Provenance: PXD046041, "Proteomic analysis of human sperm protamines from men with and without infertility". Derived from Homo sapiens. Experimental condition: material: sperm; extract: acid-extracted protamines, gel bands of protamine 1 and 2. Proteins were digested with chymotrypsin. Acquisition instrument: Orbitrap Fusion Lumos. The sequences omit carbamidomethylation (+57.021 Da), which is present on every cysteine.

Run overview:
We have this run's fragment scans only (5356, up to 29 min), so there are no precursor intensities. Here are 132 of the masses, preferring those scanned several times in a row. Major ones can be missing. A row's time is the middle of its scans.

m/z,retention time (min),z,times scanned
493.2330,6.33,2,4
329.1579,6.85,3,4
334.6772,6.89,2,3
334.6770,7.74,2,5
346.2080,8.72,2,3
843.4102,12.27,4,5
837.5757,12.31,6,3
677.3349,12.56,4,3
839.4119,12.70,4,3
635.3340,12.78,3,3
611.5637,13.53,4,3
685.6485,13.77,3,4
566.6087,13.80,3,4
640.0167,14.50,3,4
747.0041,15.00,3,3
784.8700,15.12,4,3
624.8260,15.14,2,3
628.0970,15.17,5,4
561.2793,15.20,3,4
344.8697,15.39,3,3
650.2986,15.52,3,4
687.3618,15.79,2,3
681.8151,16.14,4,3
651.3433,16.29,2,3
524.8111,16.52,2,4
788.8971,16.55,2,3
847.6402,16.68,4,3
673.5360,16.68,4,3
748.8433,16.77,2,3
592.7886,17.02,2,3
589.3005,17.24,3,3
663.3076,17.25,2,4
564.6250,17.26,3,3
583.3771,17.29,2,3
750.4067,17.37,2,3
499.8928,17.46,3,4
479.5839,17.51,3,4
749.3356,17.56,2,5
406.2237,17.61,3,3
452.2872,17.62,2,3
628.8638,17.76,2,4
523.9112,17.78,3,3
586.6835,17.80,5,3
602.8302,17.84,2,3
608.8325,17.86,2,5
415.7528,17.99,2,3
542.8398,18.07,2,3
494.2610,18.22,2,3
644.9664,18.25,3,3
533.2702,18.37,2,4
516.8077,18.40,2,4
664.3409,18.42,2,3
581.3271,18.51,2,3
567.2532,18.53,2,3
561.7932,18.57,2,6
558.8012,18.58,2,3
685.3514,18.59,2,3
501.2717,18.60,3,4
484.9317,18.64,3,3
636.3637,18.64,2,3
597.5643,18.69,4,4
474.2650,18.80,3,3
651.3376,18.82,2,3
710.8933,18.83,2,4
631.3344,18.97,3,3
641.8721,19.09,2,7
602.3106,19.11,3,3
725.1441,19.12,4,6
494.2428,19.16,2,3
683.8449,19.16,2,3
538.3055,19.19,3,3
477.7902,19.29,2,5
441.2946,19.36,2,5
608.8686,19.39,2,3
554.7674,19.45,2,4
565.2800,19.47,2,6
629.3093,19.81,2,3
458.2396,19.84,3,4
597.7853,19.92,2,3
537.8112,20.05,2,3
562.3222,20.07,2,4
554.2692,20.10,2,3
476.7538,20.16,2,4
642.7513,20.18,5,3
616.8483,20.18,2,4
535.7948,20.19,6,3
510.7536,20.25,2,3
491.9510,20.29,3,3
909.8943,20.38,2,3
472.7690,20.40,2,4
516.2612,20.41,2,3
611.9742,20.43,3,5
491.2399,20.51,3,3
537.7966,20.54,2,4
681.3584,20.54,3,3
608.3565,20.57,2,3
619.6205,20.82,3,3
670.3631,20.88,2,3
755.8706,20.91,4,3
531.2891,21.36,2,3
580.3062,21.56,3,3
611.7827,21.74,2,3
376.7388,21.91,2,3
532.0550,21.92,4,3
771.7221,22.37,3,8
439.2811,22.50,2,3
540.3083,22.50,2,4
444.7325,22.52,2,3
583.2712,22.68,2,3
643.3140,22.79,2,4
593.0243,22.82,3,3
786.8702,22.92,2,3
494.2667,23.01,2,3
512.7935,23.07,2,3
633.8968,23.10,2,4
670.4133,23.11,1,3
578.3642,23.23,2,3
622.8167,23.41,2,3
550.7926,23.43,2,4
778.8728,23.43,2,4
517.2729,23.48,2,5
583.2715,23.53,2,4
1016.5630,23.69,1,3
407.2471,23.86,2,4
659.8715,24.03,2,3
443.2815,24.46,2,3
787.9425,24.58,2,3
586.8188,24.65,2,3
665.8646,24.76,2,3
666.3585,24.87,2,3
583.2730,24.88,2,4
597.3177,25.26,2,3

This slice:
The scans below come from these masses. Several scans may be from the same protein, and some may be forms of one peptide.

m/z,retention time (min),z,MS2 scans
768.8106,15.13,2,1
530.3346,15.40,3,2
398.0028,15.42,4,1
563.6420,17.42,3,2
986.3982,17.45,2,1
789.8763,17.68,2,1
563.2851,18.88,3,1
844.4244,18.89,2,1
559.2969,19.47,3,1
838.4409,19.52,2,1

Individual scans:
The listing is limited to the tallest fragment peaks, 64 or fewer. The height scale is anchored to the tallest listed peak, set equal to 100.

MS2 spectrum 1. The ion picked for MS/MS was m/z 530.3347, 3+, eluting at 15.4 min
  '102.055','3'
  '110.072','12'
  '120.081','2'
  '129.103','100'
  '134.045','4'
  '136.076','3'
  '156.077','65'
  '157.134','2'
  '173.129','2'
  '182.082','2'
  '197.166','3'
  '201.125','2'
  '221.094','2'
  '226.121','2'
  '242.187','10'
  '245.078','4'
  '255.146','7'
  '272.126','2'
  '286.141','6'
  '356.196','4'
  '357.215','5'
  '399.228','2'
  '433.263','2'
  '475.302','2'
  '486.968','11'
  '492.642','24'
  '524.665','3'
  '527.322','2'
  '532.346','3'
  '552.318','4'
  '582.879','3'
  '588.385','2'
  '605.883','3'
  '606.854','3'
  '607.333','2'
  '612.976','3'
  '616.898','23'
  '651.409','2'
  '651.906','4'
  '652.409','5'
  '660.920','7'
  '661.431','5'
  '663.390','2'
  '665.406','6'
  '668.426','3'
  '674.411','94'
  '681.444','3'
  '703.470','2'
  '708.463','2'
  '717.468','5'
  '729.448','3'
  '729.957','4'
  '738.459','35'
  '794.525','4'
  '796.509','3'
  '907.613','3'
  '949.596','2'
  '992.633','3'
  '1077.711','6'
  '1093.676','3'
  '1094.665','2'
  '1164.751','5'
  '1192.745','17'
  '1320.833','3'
Candidate: IKDGLIIRKPVTVH [99%]
Source protein: Large ribosomal subunit protein eL19 (RPL19, P84098)
Annotation:
- y1, 156.077
- y2, 255.146
- y3, 356.196
- y5, 552.318
- y8, 949.596
- y8 2+, 475.302
- y10 2+, 588.385
- y11 2+, 616.898
- y12 2+, 674.411
- y13 2+, 738.459
- y13 3+, 492.642
- b2, 242.187
- b3, 357.215
- b5, 527.322
- b13 2+, 717.468
- y6-NH3, 663.390
- y12-H2O 2+, 665.406
- y13-H2O 2+, 729.448
- b13-H2O 2+, 708.463
- prec-NH3 3+, 524.665
- internal VT-CO, 173.129
- internal VT, 201.125
- internal DGL, 286.141
- internal DGLI, 399.228
- Imm-H, 110.072

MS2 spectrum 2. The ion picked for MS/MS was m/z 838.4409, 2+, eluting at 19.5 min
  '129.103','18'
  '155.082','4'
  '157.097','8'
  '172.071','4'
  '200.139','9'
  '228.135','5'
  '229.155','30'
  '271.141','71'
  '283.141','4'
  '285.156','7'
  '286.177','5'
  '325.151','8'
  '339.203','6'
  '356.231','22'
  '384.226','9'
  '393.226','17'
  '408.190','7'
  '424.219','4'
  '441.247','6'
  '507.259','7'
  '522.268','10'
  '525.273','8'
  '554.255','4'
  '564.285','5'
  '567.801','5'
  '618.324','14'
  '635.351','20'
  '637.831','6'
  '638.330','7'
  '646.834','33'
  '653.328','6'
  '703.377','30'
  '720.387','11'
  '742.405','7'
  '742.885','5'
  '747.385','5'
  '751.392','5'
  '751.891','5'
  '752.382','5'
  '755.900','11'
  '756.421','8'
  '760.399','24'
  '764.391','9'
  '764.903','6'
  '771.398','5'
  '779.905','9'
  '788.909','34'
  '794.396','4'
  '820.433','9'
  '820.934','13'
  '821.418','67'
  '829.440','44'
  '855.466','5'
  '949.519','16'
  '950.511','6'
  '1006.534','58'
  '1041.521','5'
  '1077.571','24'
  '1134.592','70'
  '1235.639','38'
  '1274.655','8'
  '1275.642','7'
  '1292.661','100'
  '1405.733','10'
Candidate: VGNLGTGAGKGELERAF [99%]
Source protein: Serine/arginine-rich splicing factor 7 (SRSF7, Q16629)
Annotation:
- y3, 393.226
- y4, 522.268
- y5, 635.351
- y6, 764.391
- y7, 821.418
- y8, 949.519
- y9, 1006.534
- y10, 1077.571
- y11, 1134.592
- y11 2+, 567.801
- y12, 1235.639
- y12 2+, 618.324
- y13, 1292.661
- y13 2+, 646.834
- y14 2+, 703.377
- y15 2+, 760.399
- y16 2+, 788.909
- b2, 157.097
- b3, 271.141
- b4, 384.226
- b5, 441.247
- b10, 855.466
- b15 2+, 720.387
- b16 2+, 755.900
- y13-H2O, 1274.655
- y13-NH3, 1275.642
- y13-H2O 2+, 637.831
- y15-H2O 2+, 751.392
- y15-NH3 2+, 751.891
- y16-H2O 2+, 779.905
- b5-NH3, 424.219
- b6-NH3, 525.273
- b8-NH3, 653.328
- b16-NH3 2+, 747.385
- a2, 129.103
- a4, 356.231
- prec-H2O 2+, 829.440
- internal GN, 172.071
- internal NL-CO, 200.139
- internal NL, 228.135
- internal GNL, 285.156
- y13-H2O 2+ M+1, 638.330

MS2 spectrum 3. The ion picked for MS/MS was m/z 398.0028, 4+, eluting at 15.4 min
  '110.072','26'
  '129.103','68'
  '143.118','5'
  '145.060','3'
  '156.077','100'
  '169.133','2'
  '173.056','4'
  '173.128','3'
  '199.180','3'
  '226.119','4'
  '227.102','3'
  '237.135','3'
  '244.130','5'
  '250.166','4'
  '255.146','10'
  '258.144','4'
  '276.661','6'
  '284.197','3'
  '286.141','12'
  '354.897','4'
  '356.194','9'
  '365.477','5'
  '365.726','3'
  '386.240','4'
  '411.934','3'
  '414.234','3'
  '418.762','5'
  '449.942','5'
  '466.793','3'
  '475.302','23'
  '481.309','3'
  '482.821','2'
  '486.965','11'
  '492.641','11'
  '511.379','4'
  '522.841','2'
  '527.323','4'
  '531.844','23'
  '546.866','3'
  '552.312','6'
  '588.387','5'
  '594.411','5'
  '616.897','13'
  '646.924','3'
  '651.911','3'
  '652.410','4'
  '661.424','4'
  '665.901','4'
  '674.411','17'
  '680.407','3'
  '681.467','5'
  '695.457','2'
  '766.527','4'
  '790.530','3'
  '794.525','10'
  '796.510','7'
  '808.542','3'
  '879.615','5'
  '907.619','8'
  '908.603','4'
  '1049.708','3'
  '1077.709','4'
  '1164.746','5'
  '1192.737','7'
The same neutral mass as scan 1, in a different charge state and at about the same time. The peaks in common include that scan's y2, y3, y5, y8 2+, y10 2+, y11 2+, y12 2+ and y13 3+.
Candidate: IKDGLIIRKPVTVH [99%]
Source protein: Large ribosomal subunit protein eL19 (RPL19, P84098)
Annotation:
- y1, 156.077
- y2, 255.146
- y3, 356.194
- y5, 552.312
- y5 2+, 276.661
- y6, 680.407
- y7 2+, 418.762
- y8 2+, 475.302
- y9 2+, 531.844
- y9 3+, 354.897
- y10 2+, 588.387
- y11 2+, 616.897
- y12 2+, 674.411
- y12 3+, 449.942
- y13 3+, 492.641
- b4, 414.234
- b5, 527.323
- y2-H2O, 237.135
- y8-NH3 2+, 466.793
- y9-H2O 2+, 522.841
- y12-NH3 2+, 665.901
- a4, 386.240
- internal DG-CO, 145.060
- internal DG, 173.056
- internal KD, 244.130
- internal GLI, 284.197
- internal DGL, 286.141
- Imm-H, 110.072

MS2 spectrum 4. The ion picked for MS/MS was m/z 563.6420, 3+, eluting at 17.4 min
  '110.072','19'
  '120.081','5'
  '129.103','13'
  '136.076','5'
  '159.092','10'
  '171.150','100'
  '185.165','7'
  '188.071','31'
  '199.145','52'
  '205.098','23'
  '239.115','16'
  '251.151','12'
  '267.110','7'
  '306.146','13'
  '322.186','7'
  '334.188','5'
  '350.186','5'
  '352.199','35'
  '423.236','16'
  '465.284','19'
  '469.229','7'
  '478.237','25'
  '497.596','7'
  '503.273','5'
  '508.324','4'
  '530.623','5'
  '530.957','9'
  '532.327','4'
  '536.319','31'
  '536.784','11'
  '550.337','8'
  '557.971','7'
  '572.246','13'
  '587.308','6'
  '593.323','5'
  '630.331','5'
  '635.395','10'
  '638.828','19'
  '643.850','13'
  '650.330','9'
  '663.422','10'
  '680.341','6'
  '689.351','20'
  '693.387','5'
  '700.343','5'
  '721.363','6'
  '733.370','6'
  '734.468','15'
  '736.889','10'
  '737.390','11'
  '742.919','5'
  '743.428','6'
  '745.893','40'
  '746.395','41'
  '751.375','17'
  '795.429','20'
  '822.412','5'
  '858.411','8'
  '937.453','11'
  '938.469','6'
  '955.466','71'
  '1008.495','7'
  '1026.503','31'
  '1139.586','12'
Candidate: VVITHLAPGTKHETW [99%]
Source protein: Calcium-regulated heat-stable protein 1 (CARHSP1, Q9Y2V2)
Annotation:
- y1, 205.098
- y2, 306.146
- y4, 572.246
- y5, 700.343
- y7, 858.411
- y8, 955.466
- y8 2+, 478.237
- y9, 1026.503
- y10, 1139.586
- y11 2+, 638.828
- y12 2+, 689.351
- y13 2+, 745.893
- y13 3+, 497.596
- y14 2+, 795.429
- y14 3+, 530.623
- b2, 199.145
- b5, 550.337
- b6, 663.422
- b14 2+, 742.919
- y8-H2O, 937.453
- y8-H2O 2+, 469.229
- y9-H2O, 1008.495
- y12-H2O 2+, 680.341
- y13-H2O 2+, 736.889
- b5-H2O, 532.327
- a2, 171.150
- prec-NH3 3+, 557.971
- internal TH, 239.115
- internal HL, 251.151
- internal HE, 267.110
- internal HLA, 322.186
- internal ITH-H2O, 334.188
- internal ITH, 352.199
- internal THLA, 423.236
- internal ITHL, 465.284
- internal PGTKHE, 650.330
- Imm-H, 110.072
- Imm-W, 159.092
- y14 3+ M+1, 530.957
- y13-H2O 2+ M+1, 737.390
- y13 2+ M+1, 746.395

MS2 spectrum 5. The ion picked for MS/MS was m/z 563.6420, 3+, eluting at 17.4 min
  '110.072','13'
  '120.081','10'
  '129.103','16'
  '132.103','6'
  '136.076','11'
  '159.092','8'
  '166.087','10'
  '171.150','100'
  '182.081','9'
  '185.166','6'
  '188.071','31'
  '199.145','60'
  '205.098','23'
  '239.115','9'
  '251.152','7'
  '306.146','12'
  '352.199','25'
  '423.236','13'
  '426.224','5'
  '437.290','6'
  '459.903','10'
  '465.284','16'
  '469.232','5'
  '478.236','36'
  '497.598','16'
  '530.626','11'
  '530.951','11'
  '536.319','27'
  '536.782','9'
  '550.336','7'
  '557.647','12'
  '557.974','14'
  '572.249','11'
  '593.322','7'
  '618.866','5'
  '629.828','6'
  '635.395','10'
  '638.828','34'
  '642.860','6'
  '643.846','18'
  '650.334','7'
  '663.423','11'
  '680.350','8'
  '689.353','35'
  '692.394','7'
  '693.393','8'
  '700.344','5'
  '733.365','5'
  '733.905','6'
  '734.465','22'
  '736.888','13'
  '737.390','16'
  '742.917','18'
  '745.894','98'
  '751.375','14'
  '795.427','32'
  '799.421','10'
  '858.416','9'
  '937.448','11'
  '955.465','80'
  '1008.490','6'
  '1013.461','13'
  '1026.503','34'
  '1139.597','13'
The same precursor as scan 4 and at about the same time. Recurring here: scan 4's y8 2+, y9, y10, y11 2+, y12 2+, y13 2+, y13 3+ and y14 2+.
Candidate: VVITHLAPGTKHETW [99%]
Source protein: Calcium-regulated heat-stable protein 1 (CARHSP1, Q9Y2V2)
Annotation:
- y1, 205.098
- y2, 306.146
- y4, 572.249
- y5, 700.344
- y7, 858.416
- y8, 955.465
- y8 2+, 478.236
- y9, 1026.503
- y10, 1139.597
- y11 2+, 638.828
- y12 2+, 689.353
- y12 3+, 459.903
- y13 2+, 745.894
- y13 3+, 497.598
- y14 2+, 795.427
- b2, 199.145
- b5, 550.336
- b6, 663.423
- b7, 734.465
- b13 2+, 692.394
- b14 2+, 742.917
- y8-H2O, 937.448
- y8-H2O 2+, 469.232
- y9-H2O, 1008.490
- y11-H2O 2+, 629.828
- y12-H2O 2+, 680.350
- y13-H2O 2+, 736.888
- b12-H2O 2+, 618.866
- b14-H2O 2+, 733.905
- a2, 171.150
- prec-H2O 3+, 557.647
- prec-NH3 3+, 557.974
- internal TH, 239.115
- internal HL, 251.152
- internal ITH, 352.199
- internal THLA, 423.236
- internal ITHL, 465.284
- Imm-H, 110.072
- Imm-W, 159.092
- y13-H2O 2+ M+1, 737.390

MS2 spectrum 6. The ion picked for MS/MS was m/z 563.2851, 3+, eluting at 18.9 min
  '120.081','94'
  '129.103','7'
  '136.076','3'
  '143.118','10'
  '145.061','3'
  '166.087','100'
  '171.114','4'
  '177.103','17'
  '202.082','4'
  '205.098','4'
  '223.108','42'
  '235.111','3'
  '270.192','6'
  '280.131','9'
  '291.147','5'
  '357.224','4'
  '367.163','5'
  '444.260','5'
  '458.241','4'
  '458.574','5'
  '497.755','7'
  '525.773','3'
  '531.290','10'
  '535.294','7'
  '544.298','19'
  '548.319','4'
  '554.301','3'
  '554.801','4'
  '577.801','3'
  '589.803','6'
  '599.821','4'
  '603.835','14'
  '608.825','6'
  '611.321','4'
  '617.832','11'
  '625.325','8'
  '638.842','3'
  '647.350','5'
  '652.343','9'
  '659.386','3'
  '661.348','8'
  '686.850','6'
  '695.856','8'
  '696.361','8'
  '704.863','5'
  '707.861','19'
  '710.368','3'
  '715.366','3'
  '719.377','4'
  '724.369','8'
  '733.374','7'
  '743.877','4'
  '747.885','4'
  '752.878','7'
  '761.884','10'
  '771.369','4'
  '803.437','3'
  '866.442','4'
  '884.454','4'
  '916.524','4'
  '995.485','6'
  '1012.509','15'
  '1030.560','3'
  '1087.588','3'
Candidate: RISSSKGSLGGGFSSGGF [99%]
Source protein: Keratin, type I cytoskeletal 10 (KRT10, P13645) (or a close relative), a common contaminant
Annotation:
- y1, 166.087
- y2, 223.108
- y3, 280.131
- y4, 367.163
- b2, 270.192
- b3, 357.224
- b4, 444.260
- b5, 531.290
- b6, 659.386
- b8, 803.437
- b9, 916.524
- b11, 1030.560
- b12, 1087.588
- b12 2+, 544.298
- b13 2+, 617.832
- b14 2+, 661.348
- b15 2+, 704.863
- b16 2+, 733.374
- b17 2+, 761.884
- y2-H2O, 205.098
- b12-H2O 2+, 535.294
- b13-H2O 2+, 608.825
- b14-H2O 2+, 652.343
- b15-H2O 2+, 695.856
- b16-H2O 2+, 724.369
- b17-H2O 2+, 752.878
- internal LG-CO, 143.118
- internal GS, 145.061
- internal LG, 171.114
- internal SGG, 202.082
- Imm-F, 120.081
- b15-H2O 2+ M+1, 696.361

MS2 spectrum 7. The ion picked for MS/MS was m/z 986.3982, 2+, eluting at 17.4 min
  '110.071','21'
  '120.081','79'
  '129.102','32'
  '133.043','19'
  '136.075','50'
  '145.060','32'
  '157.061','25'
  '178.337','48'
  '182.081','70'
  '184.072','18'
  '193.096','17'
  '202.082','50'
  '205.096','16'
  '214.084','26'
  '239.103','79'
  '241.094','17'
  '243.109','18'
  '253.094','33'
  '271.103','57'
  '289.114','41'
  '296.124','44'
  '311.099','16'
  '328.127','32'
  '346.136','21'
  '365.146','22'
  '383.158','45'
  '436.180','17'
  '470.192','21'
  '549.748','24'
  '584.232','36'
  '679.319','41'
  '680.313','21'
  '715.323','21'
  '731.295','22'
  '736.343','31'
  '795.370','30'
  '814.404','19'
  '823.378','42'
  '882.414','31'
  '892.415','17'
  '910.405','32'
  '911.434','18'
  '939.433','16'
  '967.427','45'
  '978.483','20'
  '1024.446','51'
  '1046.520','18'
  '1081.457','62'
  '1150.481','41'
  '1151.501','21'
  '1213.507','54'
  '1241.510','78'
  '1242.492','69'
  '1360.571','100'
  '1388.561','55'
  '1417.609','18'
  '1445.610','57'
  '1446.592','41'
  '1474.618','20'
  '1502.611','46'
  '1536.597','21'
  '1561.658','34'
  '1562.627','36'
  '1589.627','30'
Candidate: SGGSFSRGSSGGGCFGGSSGGY [99%]
Source protein: Keratin, type I cytoskeletal 10 (KRT10, P13645) (or a close relative), a common contaminant
Annotation:
- y1, 182.081
- y2, 239.103
- y3, 296.124
- y4, 383.158
- y5, 470.192
- y7, 584.232
- y8, 731.295
- y17, 1536.597
- b2, 145.060
- b3, 202.082
- b4, 289.114
- b5, 436.180
- b7, 679.319
- b8, 736.343
- b9, 823.378
- b10, 910.405
- b11, 967.427
- b12, 1024.446
- b13, 1081.457
- b14, 1241.510
- b15, 1388.561
- b16, 1445.610
- b17, 1502.611
- b18, 1589.627
- y4-H2O, 365.146
- b3-H2O, 184.072
- b4-H2O, 271.103
- a9, 795.370
- a11, 939.433
- a14, 1213.507
- a15, 1360.571
- a17, 1474.618
- internal FG, 205.096
- Imm-F, 120.081
- Imm-C(cam), 133.043
- Imm-Y, 136.075

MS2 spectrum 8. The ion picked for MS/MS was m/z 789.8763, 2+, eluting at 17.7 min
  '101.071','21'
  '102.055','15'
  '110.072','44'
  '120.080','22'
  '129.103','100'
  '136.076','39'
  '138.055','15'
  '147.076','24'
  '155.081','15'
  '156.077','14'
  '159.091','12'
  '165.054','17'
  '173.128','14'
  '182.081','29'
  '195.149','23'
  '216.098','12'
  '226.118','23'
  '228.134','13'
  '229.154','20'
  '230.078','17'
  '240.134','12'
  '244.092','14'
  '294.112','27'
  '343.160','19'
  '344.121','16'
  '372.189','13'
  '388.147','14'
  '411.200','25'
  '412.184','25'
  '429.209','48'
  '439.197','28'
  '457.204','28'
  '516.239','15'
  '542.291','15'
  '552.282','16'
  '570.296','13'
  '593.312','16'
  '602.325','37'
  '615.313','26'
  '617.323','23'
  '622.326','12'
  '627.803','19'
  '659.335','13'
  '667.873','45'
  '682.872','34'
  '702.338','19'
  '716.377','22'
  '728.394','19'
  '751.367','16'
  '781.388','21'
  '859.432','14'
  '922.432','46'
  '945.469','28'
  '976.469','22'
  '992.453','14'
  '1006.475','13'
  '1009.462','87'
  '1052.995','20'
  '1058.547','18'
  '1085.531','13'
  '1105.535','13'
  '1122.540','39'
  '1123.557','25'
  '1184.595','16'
Candidate: GGDGGLLSGNEKVTM[+15.9949]Q [99%]
Source protein: Keratin, type I cytoskeletal 10 (KRT10, P13645) (or a close relative), a common contaminant
Annotation:
- y1, 147.076
- y2, 294.112
- y5, 622.326
- y6, 751.367
- y8, 922.432
- y9, 1009.462
- y10, 1122.540
- b3, 230.078
- b5, 344.121
- b6, 457.204
- b7, 570.296
- b12, 1085.531
- b13, 1184.595
- y9-CH4SO, 945.469
- y10-CH4SO, 1058.547
- y10-NH3, 1105.535
- b6-H2O, 439.197
- b7-H2O, 552.282
- a6, 429.209
- a7, 542.291
- internal GGL, 228.134
- internal DGGL, 343.160
- internal NEK, 372.189
- internal SGNE, 388.147
- Imm-Q, 101.071
- Imm-E, 102.055

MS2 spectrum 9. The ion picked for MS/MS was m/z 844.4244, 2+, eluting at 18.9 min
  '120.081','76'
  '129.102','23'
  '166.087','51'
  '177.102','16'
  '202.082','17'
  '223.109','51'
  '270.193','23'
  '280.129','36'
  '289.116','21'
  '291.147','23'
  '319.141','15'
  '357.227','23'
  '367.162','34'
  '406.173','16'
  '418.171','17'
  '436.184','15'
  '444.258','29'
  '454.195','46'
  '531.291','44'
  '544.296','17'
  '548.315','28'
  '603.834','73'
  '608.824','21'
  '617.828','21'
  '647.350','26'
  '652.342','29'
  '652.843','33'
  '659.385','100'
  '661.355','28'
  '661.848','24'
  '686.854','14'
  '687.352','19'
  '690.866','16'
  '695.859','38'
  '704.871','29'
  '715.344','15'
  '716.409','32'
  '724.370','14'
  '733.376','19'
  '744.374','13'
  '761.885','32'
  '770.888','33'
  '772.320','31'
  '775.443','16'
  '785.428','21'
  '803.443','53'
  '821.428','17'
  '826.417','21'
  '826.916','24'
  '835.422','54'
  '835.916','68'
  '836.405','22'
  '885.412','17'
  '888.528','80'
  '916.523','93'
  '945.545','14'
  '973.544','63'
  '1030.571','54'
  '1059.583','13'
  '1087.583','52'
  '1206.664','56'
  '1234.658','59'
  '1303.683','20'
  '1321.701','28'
The same neutral mass as scan 6, at another charge and at about the same time. The peaks in common include scan 6's b14 2+, b15 2+, b16 2+, b17 2+, y1, y2, y3 and y4.
Candidate: RISSSKGSLGGGFSSGGF [99%]
Source protein: Keratin, type I cytoskeletal 10 (KRT10, P13645) (or a close relative), a common contaminant
Annotation:
- y1, 166.087
- y2, 223.109
- y3, 280.129
- y4, 367.162
- y5, 454.195
- y9, 772.320
- y10, 885.412
- b2, 270.193
- b3, 357.227
- b4, 444.258
- b5, 531.291
- b6, 659.385
- b7, 716.409
- b8, 803.443
- b9, 916.523
- b10, 973.544
- b11, 1030.571
- b12, 1087.583
- b12 2+, 544.296
- b13, 1234.658
- b13 2+, 617.828
- b14, 1321.701
- b14 2+, 661.355
- b15 2+, 704.871
- b16 2+, 733.376
- b17 2+, 761.885
- y5-H2O, 436.184
- b8-H2O, 785.428
- b13-H2O 2+, 608.824
- b14-H2O, 1303.683
- b14-H2O 2+, 652.342
- b14-NH3 2+, 652.843
- b15-H2O 2+, 695.859
- b16-H2O 2+, 724.370
- a8, 775.443
- a9, 888.528
- a10, 945.545
- a13, 1206.664
- prec-H2O 2+, 835.422
- prec-NH3 2+, 835.916
- internal SGG, 202.082
- internal SSGG, 289.116
- internal GGGF, 319.141
- Imm-F, 120.081

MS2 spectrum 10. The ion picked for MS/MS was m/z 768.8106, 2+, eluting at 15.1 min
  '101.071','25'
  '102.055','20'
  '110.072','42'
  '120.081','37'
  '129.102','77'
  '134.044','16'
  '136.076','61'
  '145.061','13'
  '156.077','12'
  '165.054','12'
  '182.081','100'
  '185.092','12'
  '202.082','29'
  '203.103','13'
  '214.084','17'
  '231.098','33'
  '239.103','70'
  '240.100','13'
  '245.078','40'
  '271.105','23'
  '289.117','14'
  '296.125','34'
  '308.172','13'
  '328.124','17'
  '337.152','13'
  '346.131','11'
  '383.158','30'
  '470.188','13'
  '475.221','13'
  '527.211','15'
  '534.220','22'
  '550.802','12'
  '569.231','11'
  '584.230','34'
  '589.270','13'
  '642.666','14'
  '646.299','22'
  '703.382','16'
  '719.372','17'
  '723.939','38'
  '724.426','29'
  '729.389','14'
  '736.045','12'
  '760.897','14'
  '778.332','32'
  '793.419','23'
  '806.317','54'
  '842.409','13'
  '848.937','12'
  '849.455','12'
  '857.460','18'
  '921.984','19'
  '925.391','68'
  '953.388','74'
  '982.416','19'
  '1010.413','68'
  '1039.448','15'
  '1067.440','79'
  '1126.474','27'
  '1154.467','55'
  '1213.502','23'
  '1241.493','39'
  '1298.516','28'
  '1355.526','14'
Relative to scan 7, this peptide measures about 435.18 Da lighter. The peaks in common include scan 7's y1, y2, y3, y4, y5 and y7. Moved by the same mass: scan 7's b10 to 475.221 (b5 here), b12 to 589.270 (b7 here), b14 to 806.317 (b9 here), b15 to 953.388 (b10 here), b16 to 1010.413 (b11 here).
Candidate: SRGSSGGGCFGGSSGGY [99%]
Source protein: Keratin, type I cytoskeletal 10 (KRT10, P13645) (or a close relative), a common contaminant
Annotation:
- y1, 182.081
- y2, 239.103
- y3, 296.125
- y4, 383.158
- y5, 470.188
- y6, 527.211
- y7, 584.230
- b5, 475.221
- b7, 589.270
- b8, 646.299
- b9, 806.317
- b10, 953.388
- b11, 1010.413
- b12, 1067.440
- b12 2+, 534.220
- b13, 1154.467
- b14, 1241.493
- b15, 1298.516
- b16, 1355.526
- b13-NH3 2+, 569.231
- a9, 778.332
- a10, 925.391
- a11, 982.416
- a13, 1126.474
- a14, 1213.502
- internal GS, 145.061
- internal SGG, 202.082
- internal GSSG, 289.117
- Imm-F, 120.081
- Imm-Y, 136.076

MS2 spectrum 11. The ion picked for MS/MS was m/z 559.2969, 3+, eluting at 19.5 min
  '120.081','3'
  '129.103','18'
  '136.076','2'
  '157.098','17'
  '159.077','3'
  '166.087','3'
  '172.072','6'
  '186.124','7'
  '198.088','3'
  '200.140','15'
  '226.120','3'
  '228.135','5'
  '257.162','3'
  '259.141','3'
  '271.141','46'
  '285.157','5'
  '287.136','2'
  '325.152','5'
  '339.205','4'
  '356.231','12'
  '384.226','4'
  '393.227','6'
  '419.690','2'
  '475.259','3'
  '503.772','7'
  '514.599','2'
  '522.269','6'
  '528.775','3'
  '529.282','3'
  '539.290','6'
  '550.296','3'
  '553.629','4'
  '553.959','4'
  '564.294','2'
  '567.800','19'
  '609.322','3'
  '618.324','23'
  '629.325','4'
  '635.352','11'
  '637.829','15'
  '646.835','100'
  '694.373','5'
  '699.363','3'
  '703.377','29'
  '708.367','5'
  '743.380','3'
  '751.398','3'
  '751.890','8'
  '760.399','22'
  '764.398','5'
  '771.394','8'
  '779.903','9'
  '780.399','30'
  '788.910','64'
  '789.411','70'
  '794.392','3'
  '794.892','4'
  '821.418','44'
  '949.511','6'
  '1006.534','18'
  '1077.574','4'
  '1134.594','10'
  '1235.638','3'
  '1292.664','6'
The same neutral mass as scan 2, in a different charge state and at about the same time. The peaks in common include that scan's y11 2+, y12, y12 2+, y13, y13 2+, y14 2+, y15 2+ and y16 2+.
Candidate: VGNLGTGAGKGELERAF [99%]
Source protein: Serine/arginine-rich splicing factor 7 (SRSF7, Q16629)
Annotation:
- y1, 166.087
- y3, 393.227
- y4, 522.269
- y5, 635.352
- y6, 764.398
- y7, 821.418
- y8, 949.511
- y8 2+, 475.259
- y9, 1006.534
- y9 2+, 503.772
- y10, 1077.574
- y10 2+, 539.290
- y11, 1134.594
- y11 2+, 567.800
- y12, 1235.638
- y12 2+, 618.324
- y13, 1292.664
- y13 2+, 646.835
- y14 2+, 703.377
- y15 2+, 760.399
- y16 2+, 788.910
- b2, 157.098
- b3, 271.141
- b4, 384.226
- y12-H2O 2+, 609.322
- y13-H2O 2+, 637.829
- y14-H2O 2+, 694.373
- y15-H2O 2+, 751.398
- y15-NH3 2+, 751.890
- y16-H2O 2+, 779.903
- y16-NH3 2+, 780.399
- a2, 129.103
- a4, 356.231
- internal GT, 159.077
- internal GN, 172.072
- internal GK, 186.124
- internal NL-CO, 200.140
- internal NL, 228.135
- internal AGK, 257.162
- internal GNL, 285.157
- internal GTGA, 287.136
- Imm-F, 120.081
- y16 2+ M+1, 789.411

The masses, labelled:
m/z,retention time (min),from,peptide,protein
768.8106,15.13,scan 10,SRGSSGGGCFGGSSGGY,"KRT10 (or a close relative), a contaminant"
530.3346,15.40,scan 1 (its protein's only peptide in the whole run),IKDGLIIRKPVTVH,RPL19 (rests on one peptide)
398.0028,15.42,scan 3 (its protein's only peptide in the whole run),IKDGLIIRKPVTVH,RPL19 (rests on one peptide)
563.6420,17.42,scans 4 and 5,VVITHLAPGTKHETW,CARHSP1
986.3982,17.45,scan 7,SGGSFSRGSSGGGCFGGSSGGY,"KRT10 (or a close relative), a contaminant"
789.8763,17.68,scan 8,GGDGGLLSGNEKVTM[+15.9949]Q,"KRT10 (or a close relative), a contaminant"
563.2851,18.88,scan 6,RISSSKGSLGGGFSSGGF,"KRT10 (or a close relative), a contaminant"
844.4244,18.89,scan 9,RISSSKGSLGGGFSSGGF,"KRT10 (or a close relative), a contaminant"
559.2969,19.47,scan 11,VGNLGTGAGKGELERAF,SRSF7
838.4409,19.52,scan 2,VGNLGTGAGKGELERAF,SRSF7

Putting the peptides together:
- Scans 6, 7, 8, 9 and 10: 4 peptides of Keratin, type I cytoskeletal 10 (KRT10, P13645), a common contaminant. These scans cover residues 35-74 and 136-151 of its 584 residues.